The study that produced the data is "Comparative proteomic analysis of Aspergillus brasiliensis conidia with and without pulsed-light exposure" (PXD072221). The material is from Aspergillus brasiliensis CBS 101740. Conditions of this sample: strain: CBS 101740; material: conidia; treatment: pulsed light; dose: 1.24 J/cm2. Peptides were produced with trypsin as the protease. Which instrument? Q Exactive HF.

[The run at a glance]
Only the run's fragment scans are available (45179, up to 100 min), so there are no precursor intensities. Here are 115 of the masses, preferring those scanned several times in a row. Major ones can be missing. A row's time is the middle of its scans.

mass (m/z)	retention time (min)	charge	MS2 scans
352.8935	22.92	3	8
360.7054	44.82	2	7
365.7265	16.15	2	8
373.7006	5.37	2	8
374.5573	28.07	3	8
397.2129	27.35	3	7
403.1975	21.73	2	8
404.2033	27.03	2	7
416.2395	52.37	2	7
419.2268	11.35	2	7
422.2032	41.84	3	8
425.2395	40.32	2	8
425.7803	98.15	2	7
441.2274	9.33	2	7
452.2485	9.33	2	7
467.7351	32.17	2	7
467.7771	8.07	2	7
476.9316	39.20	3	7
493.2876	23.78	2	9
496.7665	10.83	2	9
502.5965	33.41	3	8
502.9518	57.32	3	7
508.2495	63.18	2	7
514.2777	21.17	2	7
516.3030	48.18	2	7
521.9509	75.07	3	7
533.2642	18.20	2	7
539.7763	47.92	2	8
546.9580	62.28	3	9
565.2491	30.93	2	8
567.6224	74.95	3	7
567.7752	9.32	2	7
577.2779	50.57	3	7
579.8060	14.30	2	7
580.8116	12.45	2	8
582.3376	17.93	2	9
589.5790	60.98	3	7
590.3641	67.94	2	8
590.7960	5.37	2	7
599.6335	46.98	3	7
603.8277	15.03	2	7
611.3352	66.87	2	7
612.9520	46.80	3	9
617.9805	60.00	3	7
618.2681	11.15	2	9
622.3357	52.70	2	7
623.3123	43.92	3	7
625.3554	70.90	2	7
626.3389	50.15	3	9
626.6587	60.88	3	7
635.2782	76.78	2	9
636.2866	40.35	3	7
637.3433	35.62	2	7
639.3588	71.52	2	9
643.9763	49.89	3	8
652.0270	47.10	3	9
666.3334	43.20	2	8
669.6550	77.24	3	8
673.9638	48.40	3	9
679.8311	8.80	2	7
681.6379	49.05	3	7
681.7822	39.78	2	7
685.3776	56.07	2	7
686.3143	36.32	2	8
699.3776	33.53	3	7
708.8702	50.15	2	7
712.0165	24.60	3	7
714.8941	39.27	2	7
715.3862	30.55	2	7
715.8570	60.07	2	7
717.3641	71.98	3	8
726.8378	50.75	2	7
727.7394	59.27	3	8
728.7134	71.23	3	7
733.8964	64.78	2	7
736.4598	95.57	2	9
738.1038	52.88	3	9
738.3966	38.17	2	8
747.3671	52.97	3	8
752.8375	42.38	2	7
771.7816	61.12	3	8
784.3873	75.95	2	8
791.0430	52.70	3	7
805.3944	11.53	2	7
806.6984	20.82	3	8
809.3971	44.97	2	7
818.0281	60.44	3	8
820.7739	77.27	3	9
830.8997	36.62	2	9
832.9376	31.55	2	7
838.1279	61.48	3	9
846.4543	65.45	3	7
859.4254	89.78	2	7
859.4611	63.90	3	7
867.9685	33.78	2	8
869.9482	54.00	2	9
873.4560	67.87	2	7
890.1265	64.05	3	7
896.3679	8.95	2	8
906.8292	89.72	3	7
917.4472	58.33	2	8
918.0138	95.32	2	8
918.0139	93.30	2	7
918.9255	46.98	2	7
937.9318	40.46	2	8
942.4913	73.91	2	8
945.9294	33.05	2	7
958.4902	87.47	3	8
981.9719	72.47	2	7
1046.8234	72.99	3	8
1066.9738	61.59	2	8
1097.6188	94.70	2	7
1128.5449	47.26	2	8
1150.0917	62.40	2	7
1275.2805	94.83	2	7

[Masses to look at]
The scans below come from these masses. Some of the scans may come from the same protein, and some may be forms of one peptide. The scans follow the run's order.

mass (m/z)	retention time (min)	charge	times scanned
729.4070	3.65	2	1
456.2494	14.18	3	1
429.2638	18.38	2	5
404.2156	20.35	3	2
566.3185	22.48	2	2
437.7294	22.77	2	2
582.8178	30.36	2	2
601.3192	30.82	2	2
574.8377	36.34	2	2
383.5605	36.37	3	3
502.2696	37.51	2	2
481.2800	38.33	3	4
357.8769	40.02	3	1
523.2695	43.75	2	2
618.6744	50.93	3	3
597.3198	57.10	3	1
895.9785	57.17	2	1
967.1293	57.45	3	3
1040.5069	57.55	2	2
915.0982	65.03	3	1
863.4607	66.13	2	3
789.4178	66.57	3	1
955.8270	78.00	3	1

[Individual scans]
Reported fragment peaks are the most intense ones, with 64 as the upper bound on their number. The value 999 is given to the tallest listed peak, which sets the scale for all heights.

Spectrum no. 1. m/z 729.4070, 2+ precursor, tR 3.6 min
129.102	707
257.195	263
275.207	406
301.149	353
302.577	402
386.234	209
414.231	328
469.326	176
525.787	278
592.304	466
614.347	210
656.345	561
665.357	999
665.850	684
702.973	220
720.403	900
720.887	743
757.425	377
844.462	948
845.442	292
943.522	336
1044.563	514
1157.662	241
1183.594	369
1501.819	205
Peaks accounted for:
ion	m/z
y1-H2O	129.102
y2-H2O	257.195
y2	275.207
b3	301.149
a4	386.234
b4	414.231
b11-H2O²⁺	525.787
b12²⁺	592.304
b6	614.347
b13²⁺	656.345
y13²⁺	665.357
parent-H2O²⁺	720.403
parent-NH3²⁺	720.887
y7	757.425
y8	844.462
y9	943.522
y10	1044.563
y11	1157.662
b12	1183.594
Best candidate: KGDLTVSGGRPDKK (high)
Source protein: ATP-dependent RNA helicase SUB2 (ASPBRDRAFT_129965, A0A1L9UE91)

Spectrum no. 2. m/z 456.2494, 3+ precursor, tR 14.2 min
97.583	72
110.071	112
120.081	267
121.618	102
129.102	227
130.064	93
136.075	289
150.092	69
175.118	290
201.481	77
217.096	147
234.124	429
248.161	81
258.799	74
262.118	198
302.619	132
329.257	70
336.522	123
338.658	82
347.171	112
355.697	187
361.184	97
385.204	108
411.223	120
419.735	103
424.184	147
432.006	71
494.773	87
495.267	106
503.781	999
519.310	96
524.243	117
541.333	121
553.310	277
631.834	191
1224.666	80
Peaks accounted for:
ion	m/z
immonium H	110.071
immonium F	120.081
y1	175.118
a2	234.124
b2	262.118
b3	361.184
y6-NH3²⁺	411.223
y6²⁺	419.735
y8-H2O²⁺	494.773
y8-NH3²⁺	495.267
y8²⁺	503.781
y9²⁺	553.310
Best candidate: NFVPAHEQIRR (fairly high)
Source protein: Formate dehydrogenase (ASPBRDRAFT_132104, A0A1L9UBY3)

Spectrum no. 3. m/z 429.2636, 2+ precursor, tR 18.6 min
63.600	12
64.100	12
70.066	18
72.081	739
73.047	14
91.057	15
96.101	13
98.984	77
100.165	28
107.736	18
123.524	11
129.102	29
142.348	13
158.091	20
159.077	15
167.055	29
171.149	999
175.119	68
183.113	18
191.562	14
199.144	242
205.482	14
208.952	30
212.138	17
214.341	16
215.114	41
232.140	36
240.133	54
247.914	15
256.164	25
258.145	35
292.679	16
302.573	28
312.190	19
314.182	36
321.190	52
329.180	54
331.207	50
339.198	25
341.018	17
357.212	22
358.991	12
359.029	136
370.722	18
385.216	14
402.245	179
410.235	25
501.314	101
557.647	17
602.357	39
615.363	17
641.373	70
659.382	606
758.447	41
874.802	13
Peaks accounted for:
ion	m/z
immonium V	72.081
y1-NH3	158.091
int GT	159.077
a2	171.149
y1	175.119
b2	199.144
y2-NH3	215.114
y2	232.140
int VGT-H2O	240.133
b3	256.164
int VGT	258.145
y6-H2O²⁺	292.679
y3-NH3	314.182
y7-H2O²⁺	321.190
int GTVA	329.180
y3	331.207
b4-H2O	339.198
b4	357.212
y8-H2O²⁺	370.722
y4-NH3	385.216
y4	402.245
y5	501.314
y6	602.357
y7-H2O	641.373
y7	659.382
y8	758.447
Best candidate: VVGTVAVGR (high)
Source protein: Formate dehydrogenase (ASPBRDRAFT_132104, A0A1L9UBY3)

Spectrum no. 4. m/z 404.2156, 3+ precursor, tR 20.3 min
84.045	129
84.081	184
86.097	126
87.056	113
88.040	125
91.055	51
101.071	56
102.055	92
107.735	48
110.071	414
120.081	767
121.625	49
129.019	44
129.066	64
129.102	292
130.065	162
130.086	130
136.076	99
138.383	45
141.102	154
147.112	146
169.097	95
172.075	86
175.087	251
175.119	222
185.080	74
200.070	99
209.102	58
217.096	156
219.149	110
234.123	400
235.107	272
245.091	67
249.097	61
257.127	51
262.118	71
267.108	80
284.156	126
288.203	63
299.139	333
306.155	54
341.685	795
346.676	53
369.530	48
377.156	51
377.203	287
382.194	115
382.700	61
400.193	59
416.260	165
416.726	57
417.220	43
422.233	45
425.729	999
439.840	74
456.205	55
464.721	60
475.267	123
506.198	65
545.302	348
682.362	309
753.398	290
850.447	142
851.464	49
Compared with scan 2, this peptide measures about 156.10 Da lighter. The peaks in common include scan 2's b2 and y1. Shifted by that mass, divided by the ion's charge: that scan's y6²⁺ to 341.685 (y5²⁺ here), y8²⁺ to 425.729 (y7²⁺ here), y9²⁺ to 475.267 (y8²⁺ here).
Peaks accounted for:
ion	m/z
immonium E-H2O	84.045
immonium L/I	86.097
a1	87.056
immonium Q	101.071
immonium E	102.055
immonium H	110.071
immonium F	120.081
int PA-CO	141.102
int PA	169.097
y1	175.119
int AH	209.102
a2	234.123
b2-NH3	245.091
int HE-H2O	249.097
b2	262.118
int HE	267.108
y7³⁺	284.156
y2	288.203
int PAH	306.155
y5²⁺	341.685
y6²⁺	377.203
y3	416.260
y7-H2O²⁺	416.726
y7-NH3²⁺	417.220
y7²⁺	425.729
y8²⁺	475.267
y4	545.302
y5	682.362
y6	753.398
y7	850.447
Best candidate: NFVPAHEQIR (high)
Source protein: Formate dehydrogenase (ASPBRDRAFT_132104, A0A1L9UBY3)

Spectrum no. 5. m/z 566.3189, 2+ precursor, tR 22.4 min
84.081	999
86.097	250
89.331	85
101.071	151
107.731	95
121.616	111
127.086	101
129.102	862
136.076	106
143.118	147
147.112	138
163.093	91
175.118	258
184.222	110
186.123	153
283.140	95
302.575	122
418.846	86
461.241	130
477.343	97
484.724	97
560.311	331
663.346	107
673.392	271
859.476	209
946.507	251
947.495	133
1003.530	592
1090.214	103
Peaks accounted for:
ion	m/z
immonium K-NH3	84.081
immonium L/I	86.097
y1	175.118
b2	186.123
y4	461.241
y5	560.311
y6	673.392
y7	859.476
y8	946.507
y9	1003.530
Best candidate: KGSWLVNTAR (high)
Source protein: Formate dehydrogenase (ASPBRDRAFT_132104, A0A1L9UBY3)

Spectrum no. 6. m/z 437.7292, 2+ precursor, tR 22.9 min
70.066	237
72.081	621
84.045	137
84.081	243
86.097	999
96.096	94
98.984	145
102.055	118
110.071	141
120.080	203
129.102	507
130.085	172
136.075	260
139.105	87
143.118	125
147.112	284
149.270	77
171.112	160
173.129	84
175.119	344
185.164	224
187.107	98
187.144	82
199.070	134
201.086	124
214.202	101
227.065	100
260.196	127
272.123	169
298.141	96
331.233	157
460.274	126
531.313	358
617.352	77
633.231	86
Peaks accounted for:
ion	m/z
immonium V	72.081
immonium E-H2O	84.045
immonium K-NH3	84.081
immonium L/I	86.097
a1	102.055
y1-H2O	129.102
y1-NH3	130.085
int VA-CO	143.118
y1	147.112
int VA	171.112
int AE	201.086
b2-H2O	227.065
y2	260.196
int AEA	272.123
y3	331.233
y4	460.274
y5	531.313
Best candidate: EDVAEAIK (high)
Source protein: Formate dehydrogenase (ASPBRDRAFT_132104, A0A1L9UBY3)

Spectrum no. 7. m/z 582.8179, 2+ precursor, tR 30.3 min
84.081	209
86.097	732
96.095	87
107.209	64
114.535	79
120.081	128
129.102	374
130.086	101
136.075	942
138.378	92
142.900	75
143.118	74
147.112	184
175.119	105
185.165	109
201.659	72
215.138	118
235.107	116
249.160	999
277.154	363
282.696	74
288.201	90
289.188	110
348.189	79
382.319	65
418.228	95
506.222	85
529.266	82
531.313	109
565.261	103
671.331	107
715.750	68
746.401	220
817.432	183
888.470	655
Peaks accounted for:
ion	m/z
immonium K-NH3	84.081
immonium L/I	86.097
y1-H2O	129.102
y1-NH3	130.086
immonium Y	136.075
y1	147.112
int YA	235.107
a2	249.160
b2	277.154
y3	289.188
b3	348.189
y4	418.228
y5	531.313
y7	746.401
y8	817.432
y9	888.470
Best candidate: LYAASQIEAAK (high)
Source protein: 6,7-dimethyl-8-ribityllumazine synthase (ASPBRDRAFT_197475, A0A1L9UGJ8)

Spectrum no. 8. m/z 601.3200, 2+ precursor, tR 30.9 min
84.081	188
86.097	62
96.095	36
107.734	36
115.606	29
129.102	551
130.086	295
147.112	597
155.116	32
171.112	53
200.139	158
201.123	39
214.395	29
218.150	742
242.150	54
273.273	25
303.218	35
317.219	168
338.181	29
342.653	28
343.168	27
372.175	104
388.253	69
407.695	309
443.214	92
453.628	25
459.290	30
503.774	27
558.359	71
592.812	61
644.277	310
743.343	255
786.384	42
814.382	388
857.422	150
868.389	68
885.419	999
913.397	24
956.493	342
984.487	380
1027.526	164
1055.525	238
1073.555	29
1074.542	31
Peaks accounted for:
ion	m/z
immonium K-NH3	84.081
y1-H2O	129.102
y1-NH3	130.086
y1	147.112
int VA	171.112
y2-H2O	200.139
y2-NH3	201.123
y2	218.150
int VAA	242.150
y3	317.219
b3	343.168
b6²⁺	372.175
y4	388.253
b7²⁺	407.695
b8²⁺	443.214
y5	459.290
y6	558.359
b5	644.277
b6	743.343
a7	786.384
b7	814.382
a8	857.422
b8-NH3	868.389
b8	885.419
a9	956.493
b9	984.487
y10-H2O	1027.526
b10	1055.525
Best candidate: RGEWDVAAVAK (high)
Source protein: Formate dehydrogenase (ASPBRDRAFT_132104, A0A1L9UBY3)

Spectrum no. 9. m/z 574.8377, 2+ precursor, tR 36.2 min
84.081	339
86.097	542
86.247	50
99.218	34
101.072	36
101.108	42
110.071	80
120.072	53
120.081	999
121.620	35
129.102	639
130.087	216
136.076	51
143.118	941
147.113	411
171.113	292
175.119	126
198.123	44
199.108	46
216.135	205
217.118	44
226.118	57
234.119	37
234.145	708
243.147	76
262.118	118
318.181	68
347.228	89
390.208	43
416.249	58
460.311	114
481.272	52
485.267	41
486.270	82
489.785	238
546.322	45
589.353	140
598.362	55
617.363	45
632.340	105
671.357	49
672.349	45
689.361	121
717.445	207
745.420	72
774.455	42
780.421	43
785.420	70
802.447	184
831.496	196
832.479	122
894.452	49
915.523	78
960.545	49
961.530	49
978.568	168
Peaks accounted for:
ion	m/z
immonium K-NH3	84.081
immonium L/I	86.097
immonium K	101.108
immonium F	120.081
y1-H2O	129.102
y1-NH3	130.087
a2	143.118
y1	147.113
b2	171.113
y2-H2O	216.135
y2-NH3	217.118
y2	234.145
int NK	243.147
int FN	262.118
b3	318.181
y3	347.228
y7²⁺	416.249
y4	460.311
y8-NH3²⁺	481.272
y8²⁺	489.785
y9²⁺	546.322
y5	589.353
b6-H2O	671.357
b6	689.361
y6	717.445
a7	774.455
b7-NH3	785.420
b7	802.447
y7	831.496
b8	915.523
y8-H2O	960.545
y8-NH3	961.530
y8	978.568
Best candidate: GLFNKELISK (high)
Source protein: Formate dehydrogenase (ASPBRDRAFT_132104, A0A1L9UBY3)

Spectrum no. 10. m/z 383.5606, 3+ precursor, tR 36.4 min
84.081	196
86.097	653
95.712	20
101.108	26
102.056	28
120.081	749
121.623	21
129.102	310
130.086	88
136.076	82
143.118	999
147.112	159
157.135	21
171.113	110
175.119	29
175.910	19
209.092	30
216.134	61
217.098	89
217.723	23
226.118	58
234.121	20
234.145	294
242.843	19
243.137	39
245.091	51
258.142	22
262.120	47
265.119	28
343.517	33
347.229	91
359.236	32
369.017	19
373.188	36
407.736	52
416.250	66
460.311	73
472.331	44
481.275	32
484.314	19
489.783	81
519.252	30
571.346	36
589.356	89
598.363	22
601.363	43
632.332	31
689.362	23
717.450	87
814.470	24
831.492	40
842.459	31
The same neutral mass as scan 9, at another charge and at about the same time. The peaks in common include scan 9's y2, y3, y4, y5, y6, y7, y7²⁺ and y8²⁺.
Peaks accounted for:
ion	m/z
immonium K-NH3	84.081
immonium L/I	86.097
immonium K	101.108
immonium E	102.056
immonium F	120.081
y1-H2O	129.102
y1-NH3	130.086
a2	143.118
y1	147.112
b2	171.113
y2-H2O	216.134
int FN-CO	234.121
y2	234.145
int FN	262.120
y3	347.229
y7-NH3²⁺	407.736
y7²⁺	416.250
y4	460.311
y8-NH3²⁺	481.275
int KELI	484.314
y8²⁺	489.783
y5-H2O	571.346
y5	589.356
b6	689.362
y6	717.450
y7-NH3	814.470
y7	831.492
Best candidate: GLFNKELISK (high)
Source protein: Formate dehydrogenase (ASPBRDRAFT_132104, A0A1L9UBY3)

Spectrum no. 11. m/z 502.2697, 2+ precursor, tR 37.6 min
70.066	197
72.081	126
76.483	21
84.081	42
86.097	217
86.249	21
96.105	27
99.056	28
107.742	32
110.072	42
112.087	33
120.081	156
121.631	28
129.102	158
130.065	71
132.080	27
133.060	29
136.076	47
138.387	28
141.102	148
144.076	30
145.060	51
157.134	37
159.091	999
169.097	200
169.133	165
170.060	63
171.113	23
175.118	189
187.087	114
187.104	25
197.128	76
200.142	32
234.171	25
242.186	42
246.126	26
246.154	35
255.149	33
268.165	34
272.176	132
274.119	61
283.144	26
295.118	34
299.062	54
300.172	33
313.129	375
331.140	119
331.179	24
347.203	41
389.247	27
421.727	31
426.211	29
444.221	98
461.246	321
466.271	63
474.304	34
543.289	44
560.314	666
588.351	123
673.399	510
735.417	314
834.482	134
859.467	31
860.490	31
Compared with scan 5, this peptide measures about 128.10 Da lighter. Shared peaks include that scan's y1, y4, y5, y6 and y7.
Peaks accounted for:
ion	m/z
immonium V	72.081
immonium L/I	86.097
immonium R-NH3	112.087
b2	145.060
immonium W	159.091
y1	175.118
y2	246.154
int WL-CO	272.176
int SW	274.119
int WL	300.172
b3-H2O	313.129
b3	331.140
y3	347.203
y7-NH3²⁺	421.727
b4-H2O	426.211
b4	444.221
y4	461.246
b5	543.289
y5	560.314
y6	673.399
y7	859.467
Best candidate: GSWLVNTAR (high)
Source protein: Formate dehydrogenase (ASPBRDRAFT_132104, A0A1L9UBY3)
Likely also present: APVFNTVVR, 2+, precursor 501.79. Ions: b2 169.097, b3 268.165, y4 474.304, y6 735.417, y7 834.482

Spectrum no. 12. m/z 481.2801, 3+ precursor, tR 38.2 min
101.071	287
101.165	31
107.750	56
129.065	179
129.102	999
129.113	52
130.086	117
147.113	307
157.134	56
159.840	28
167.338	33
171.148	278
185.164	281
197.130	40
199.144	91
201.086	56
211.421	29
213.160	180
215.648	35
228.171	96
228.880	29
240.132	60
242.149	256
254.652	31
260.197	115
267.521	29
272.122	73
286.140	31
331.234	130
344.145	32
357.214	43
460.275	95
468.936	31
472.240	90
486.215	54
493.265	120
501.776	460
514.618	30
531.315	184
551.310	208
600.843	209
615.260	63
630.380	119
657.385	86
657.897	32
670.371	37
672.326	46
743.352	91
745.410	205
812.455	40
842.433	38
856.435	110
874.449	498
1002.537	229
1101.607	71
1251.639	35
Compared with scan 6, this peptide measures about 567.37 Da heavier. Shared peaks include scan 6's y1, y2, y3, y4 and y5.
Peaks accounted for:
ion	m/z
a2	101.071
b2	129.065
y1-H2O	129.102
y1-NH3	130.086
y1	147.113
int VV-CO	171.148
int IV-CO	185.164
int VV	199.144
int AE	201.086
int IV	213.160
int VK	228.171
b3	242.149
y2	260.197
int AEA	272.122
int DVA	286.140
y3	331.234
int EDV	344.145
int VKE	357.214
y4	460.275
int VKED	472.240
y9-NH3²⁺	493.265
y9²⁺	501.776
y5	531.315
y10²⁺	551.310
y11²⁺	600.843
y6	630.380
y12²⁺	657.385
y7	745.410
b8	812.455
y8-H2O	856.435
y8	874.449
y9	1002.537
y10	1101.607
Best candidate: GAIVVKEDVAEAIK (high)
Source protein: Formate dehydrogenase (ASPBRDRAFT_132104, A0A1L9UBY3)

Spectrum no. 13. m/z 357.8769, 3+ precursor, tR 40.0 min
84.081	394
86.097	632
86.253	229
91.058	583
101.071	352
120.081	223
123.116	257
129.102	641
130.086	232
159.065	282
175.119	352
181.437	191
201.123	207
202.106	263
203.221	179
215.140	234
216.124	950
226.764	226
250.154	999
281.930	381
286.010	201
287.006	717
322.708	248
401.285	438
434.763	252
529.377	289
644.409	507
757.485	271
Peaks accounted for:
ion	m/z
immonium K-NH3	84.081
immonium L/I	86.097
y1	175.119
y5²⁺	322.708
y3	401.285
y7-H2O²⁺	434.763
y4	529.377
y5	644.409
y6	757.485
Best candidate: ANELDKLLR (high)
Source protein: ATP-dependent RNA helicase SUB2 (ASPBRDRAFT_129965, A0A1L9UE91)

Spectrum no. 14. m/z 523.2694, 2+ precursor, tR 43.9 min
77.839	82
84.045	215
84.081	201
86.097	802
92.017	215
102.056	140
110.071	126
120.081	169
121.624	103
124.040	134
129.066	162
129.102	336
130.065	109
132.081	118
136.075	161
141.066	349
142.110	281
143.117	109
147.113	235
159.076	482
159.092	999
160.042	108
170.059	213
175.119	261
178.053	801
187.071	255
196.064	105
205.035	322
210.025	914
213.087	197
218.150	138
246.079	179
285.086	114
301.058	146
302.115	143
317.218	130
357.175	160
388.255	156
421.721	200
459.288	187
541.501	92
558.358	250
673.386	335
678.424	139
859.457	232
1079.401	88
Compared with scan 8, this peptide measures about 156.10 Da lighter. The peaks in common include scan 8's y1, y2, y3, y4, y5 and y6. Moved by the same mass: scan 8's b3 to 187.071 (b2 here).
Peaks accounted for:
ion	m/z
immonium E-H2O	84.045
immonium K-NH3	84.081
immonium E	102.056
y1-H2O	129.102
y1	147.113
a2	159.076
immonium W	159.092
b2	187.071
y2	218.150
y3	317.218
int DVAA	357.175
y4	388.255
y8-NH3²⁺	421.721
y5	459.288
y6	558.358
y7	673.386
y8	859.457
Best candidate: GEWDVAAVAK (high)
Source protein: Formate dehydrogenase (ASPBRDRAFT_132104, A0A1L9UBY3)

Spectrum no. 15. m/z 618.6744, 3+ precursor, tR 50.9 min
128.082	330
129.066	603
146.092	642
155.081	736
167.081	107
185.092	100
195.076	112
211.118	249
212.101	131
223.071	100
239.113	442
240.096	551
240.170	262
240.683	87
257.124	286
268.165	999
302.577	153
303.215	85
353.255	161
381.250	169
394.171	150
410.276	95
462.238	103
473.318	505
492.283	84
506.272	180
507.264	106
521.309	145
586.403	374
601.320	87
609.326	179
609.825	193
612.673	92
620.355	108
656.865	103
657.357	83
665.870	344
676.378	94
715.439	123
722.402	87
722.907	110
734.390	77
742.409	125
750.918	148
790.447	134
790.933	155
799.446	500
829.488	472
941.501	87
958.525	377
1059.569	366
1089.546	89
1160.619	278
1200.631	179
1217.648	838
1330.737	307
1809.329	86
Peaks accounted for:
ion	m/z
int PG	155.081
b2-H2O	239.113
b2-NH3	240.096
b2	257.124
int PGL	268.165
y2	303.215
int PGLL	381.250
b4-NH3	394.171
y4	473.318
b5-H2O	506.272
b5-NH3	507.264
y5	586.403
y11²⁺	609.326
y11²⁺ iso1	609.825
parent-H2O³⁺	612.673
y12-H2O²⁺	656.865
y12-NH3²⁺	657.357
y12²⁺	665.870
b7-H2O	676.378
y6	715.439
y13²⁺	722.402
y13²⁺ iso1	722.907
y14-NH3²⁺	742.409
y14²⁺	750.918
y15-H2O²⁺	790.447
y15-NH3²⁺	790.933
y15²⁺	799.446
y7	829.488
y8-NH3	941.501
y8	958.525
y9	1059.569
y10	1160.619
y11-NH3	1200.631
y11	1217.648
y12	1330.737
Best candidate: QQPGLLGTTENELGLRK (high)
Source protein: Formate dehydrogenase (ASPBRDRAFT_132104, A0A1L9UBY3)

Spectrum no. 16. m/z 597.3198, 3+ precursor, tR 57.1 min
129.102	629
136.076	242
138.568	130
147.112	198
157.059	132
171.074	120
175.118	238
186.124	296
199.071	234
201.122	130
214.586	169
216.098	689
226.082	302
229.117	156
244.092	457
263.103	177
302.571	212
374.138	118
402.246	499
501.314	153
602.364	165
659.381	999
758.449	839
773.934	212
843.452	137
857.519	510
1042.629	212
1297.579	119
Compared with scan 3, the neutral mass is about 932.42 Da heavier. Shared peaks include that scan's y1, y4, y5, y6, y7 and y8.
Peaks accounted for:
ion	m/z
y1	175.118
int GK	186.124
int TV	201.122
a2	216.098
b2-H2O	226.082
int DL	229.117
b2	244.092
int FD	263.103
b3-NH3	374.138
y4	402.246
y5	501.314
y6	602.364
y7	659.381
y8	758.449
y15²⁺	773.934
y9	857.519
y11	1042.629
Best candidate: NEFDLEGKVVGTVAVGR (high)
Source protein: Formate dehydrogenase (ASPBRDRAFT_132104, A0A1L9UBY3)

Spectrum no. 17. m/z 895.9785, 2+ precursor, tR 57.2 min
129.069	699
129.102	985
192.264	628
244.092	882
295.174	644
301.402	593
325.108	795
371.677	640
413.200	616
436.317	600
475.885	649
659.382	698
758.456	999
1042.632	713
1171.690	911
Peaks accounted for:
ion	m/z
b2	244.092
y7	659.382
y8	758.456
y11	1042.632
y12	1171.690
Best candidate: NEFDLEGKVVGTVAVGR via the M+1 peak (fairly high)
Source protein: Formate dehydrogenase (ASPBRDRAFT_132104, A0A1L9UBY3)

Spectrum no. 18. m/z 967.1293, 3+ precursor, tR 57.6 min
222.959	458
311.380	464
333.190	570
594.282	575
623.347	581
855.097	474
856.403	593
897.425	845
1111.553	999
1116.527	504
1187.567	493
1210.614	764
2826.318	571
Peaks accounted for:
ion	m/z
b10²⁺	594.282
y5	623.347
b7	856.403
y7	897.425
y9	1111.553
b9	1116.527
b10	1187.567
y10	1210.614
Best candidate: RVDNLEEM[+15.9949]LAQC[+57.0215]DVVTINC[+57.0215]PLHEK (fairly high)
Source protein: Formate dehydrogenase (ASPBRDRAFT_132104, A0A1L9UBY3)

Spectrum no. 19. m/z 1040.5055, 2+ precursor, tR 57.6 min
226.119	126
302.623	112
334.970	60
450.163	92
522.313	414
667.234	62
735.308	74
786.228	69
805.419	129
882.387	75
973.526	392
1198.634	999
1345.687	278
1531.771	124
Peaks accounted for:
ion	m/z
int PQ	226.119
b5	450.163
y4	522.313
b7	735.308
y7	805.419
b8	882.387
y9	973.526
y11	1198.634
y12	1345.687
y13	1531.771
Best candidate: GYGGDVWFPQPAPADHPLR (fairly high)
Source protein: Formate dehydrogenase (ASPBRDRAFT_132104, A0A1L9UBY3)

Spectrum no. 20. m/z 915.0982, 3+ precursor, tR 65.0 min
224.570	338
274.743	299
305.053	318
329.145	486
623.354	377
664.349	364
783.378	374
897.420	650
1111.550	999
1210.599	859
Compared with scan 18, the neutral mass is about 156.09 Da lighter. Shared peaks include scan 18's y5, y7 and y9.
Peaks accounted for:
ion	m/z
b3	329.145
y5	623.354
y6	783.378
y7	897.420
y9	1111.550
Best candidate: VDNLEEM[+15.9949]LAQC[+57.0215]DVVTINC[+57.0215]PLHEK (low)
Source protein: Formate dehydrogenase (ASPBRDRAFT_132104, A0A1L9UBY3), if the peptide is right

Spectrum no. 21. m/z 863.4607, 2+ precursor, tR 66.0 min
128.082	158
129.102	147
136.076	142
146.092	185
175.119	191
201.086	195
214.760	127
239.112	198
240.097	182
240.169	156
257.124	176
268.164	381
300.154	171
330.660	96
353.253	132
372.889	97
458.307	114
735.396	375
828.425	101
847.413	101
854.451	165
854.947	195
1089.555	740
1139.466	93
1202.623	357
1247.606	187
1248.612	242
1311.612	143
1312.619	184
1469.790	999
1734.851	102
Against scan 15, the neutral mass is about 128.09 Da lighter. The peaks in common include scan 15's b2. Shifted by that mass, divided by the ion's charge: scan 15's y2 to 175.119 (y1 here), y5 to 458.307 (y4 here), y11 to 1089.555 (y10 here), y12 to 1202.623 (y11 here), y15²⁺ to 735.396 (y14²⁺ here).
Peaks accounted for:
ion	m/z
y1	175.119
b2-H2O	239.112
b2-NH3	240.097
b2	257.124
int PGL	268.164
int ELG	300.154
y4	458.307
y14²⁺	735.396
parent-H2O²⁺	854.451
parent-NH3²⁺	854.947
y10	1089.555
y11	1202.623
y14	1469.790
Best candidate: QQPGLLGTTENELGLR (fairly high)
Source protein: Formate dehydrogenase (ASPBRDRAFT_132104, A0A1L9UBY3)

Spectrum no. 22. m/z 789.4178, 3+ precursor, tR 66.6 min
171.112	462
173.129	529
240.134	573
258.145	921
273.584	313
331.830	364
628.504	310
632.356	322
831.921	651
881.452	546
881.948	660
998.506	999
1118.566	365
Peaks accounted for:
ion	m/z
b2	171.112
b3-H2O	240.134
b3	258.145
y5	632.356
y14²⁺	831.921
y15²⁺	881.452
y15²⁺ iso1	881.948
y17²⁺	998.506
Best candidate: GLSISFVSTEEDEKVLKDIEK (fairly high)
Source protein: ATP-dependent RNA helicase SUB2 (ASPBRDRAFT_129965, A0A1L9UE91)

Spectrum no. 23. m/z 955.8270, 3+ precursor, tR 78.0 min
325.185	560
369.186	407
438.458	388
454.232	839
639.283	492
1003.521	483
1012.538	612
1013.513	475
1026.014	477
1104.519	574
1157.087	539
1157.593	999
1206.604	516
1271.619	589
Peaks accounted for:
ion	m/z
b3	325.185
b4	454.232
b18-H2O²⁺	1003.521
y8	1012.538
y17²⁺	1026.014
y19²⁺	1157.087
y19²⁺ iso1	1157.593
y20²⁺	1206.604
Best candidate: NPLEVYVDDDTKLTLHGLQQYYIK (low)
Source protein: ATP-dependent RNA helicase SUB2 (ASPBRDRAFT_129965, A0A1L9UE91), if the peptide is right

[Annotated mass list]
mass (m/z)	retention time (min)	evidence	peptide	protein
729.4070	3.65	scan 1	KGDLTVSGGRPDKK	ATP-dependent RNA helicase SUB2 (A0A1L9UE91)
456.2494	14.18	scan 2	NFVPAHEQIRR	Formate dehydrogenase (A0A1L9UBY3)
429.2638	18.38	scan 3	VVGTVAVGR	Formate dehydrogenase (A0A1L9UBY3)
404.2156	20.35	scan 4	NFVPAHEQIR	Formate dehydrogenase (A0A1L9UBY3)
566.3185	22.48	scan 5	KGSWLVNTAR	Formate dehydrogenase (A0A1L9UBY3)
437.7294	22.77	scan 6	EDVAEAIK	Formate dehydrogenase (A0A1L9UBY3)
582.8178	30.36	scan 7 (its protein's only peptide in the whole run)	LYAASQIEAAK	6,7-dimethyl-8-ribityllumazine synthase (A0A1L9UGJ8) (rests on one peptide)
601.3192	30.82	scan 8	RGEWDVAAVAK	Formate dehydrogenase (A0A1L9UBY3)
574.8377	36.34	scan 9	GLFNKELISK	Formate dehydrogenase (A0A1L9UBY3)
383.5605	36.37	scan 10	GLFNKELISK	Formate dehydrogenase (A0A1L9UBY3)
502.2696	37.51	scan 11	GSWLVNTAR	Formate dehydrogenase (A0A1L9UBY3)
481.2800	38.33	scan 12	GAIVVKEDVAEAIK	Formate dehydrogenase (A0A1L9UBY3)
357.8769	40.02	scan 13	ANELDKLLR	ATP-dependent RNA helicase SUB2 (A0A1L9UE91)
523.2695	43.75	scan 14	GEWDVAAVAK	Formate dehydrogenase (A0A1L9UBY3)
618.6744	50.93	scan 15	QQPGLLGTTENELGLRK	Formate dehydrogenase (A0A1L9UBY3)
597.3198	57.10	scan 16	NEFDLEGKVVGTVAVGR	Formate dehydrogenase (A0A1L9UBY3)
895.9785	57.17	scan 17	NEFDLEGKVVGTVAVGR via the M+1 peak	Formate dehydrogenase (A0A1L9UBY3)
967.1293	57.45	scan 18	RVDNLEEM[+15.9949]LAQC[+57.0215]DVVTINC[+57.0215]PLHEK	Formate dehydrogenase (A0A1L9UBY3)
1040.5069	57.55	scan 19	GYGGDVWFPQPAPADHPLR	Formate dehydrogenase (A0A1L9UBY3)
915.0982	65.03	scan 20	VDNLEEM[+15.9949]LAQC[+57.0215]DVVTINC[+57.0215]PLHEK (uncertain)	Formate dehydrogenase (A0A1L9UBY3), if the peptide is right
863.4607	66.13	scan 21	QQPGLLGTTENELGLR	Formate dehydrogenase (A0A1L9UBY3)
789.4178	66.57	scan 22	GLSISFVSTEEDEKVLKDIEK	ATP-dependent RNA helicase SUB2 (A0A1L9UE91)
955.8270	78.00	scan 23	NPLEVYVDDDTKLTLHGLQQYYIK (uncertain)	ATP-dependent RNA helicase SUB2 (A0A1L9UE91), if the peptide is right

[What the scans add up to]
- Scans 1, 13 and 22: 3 peptides of ATP-dependent RNA helicase SUB2 (ASPBRDRAFT_129965, A0A1L9UE91). These scans cover residues 35-48, 314-322 and 399-419 of its 440 residues. Scan 23 may belong here too.
- Scans 2, 3, 4, 5, 6, 8, 9, 10, 11, 12, 14, 15, 16, 17, 18, 19 and 21: 15 peptides of Formate dehydrogenase (ASPBRDRAFT_132104, A0A1L9UBY3). These scans cover residues 71-87, 192-229, 266-289, 292-301, 304-327 and 333-351 of its 419 residues. Scan 20 may belong here too.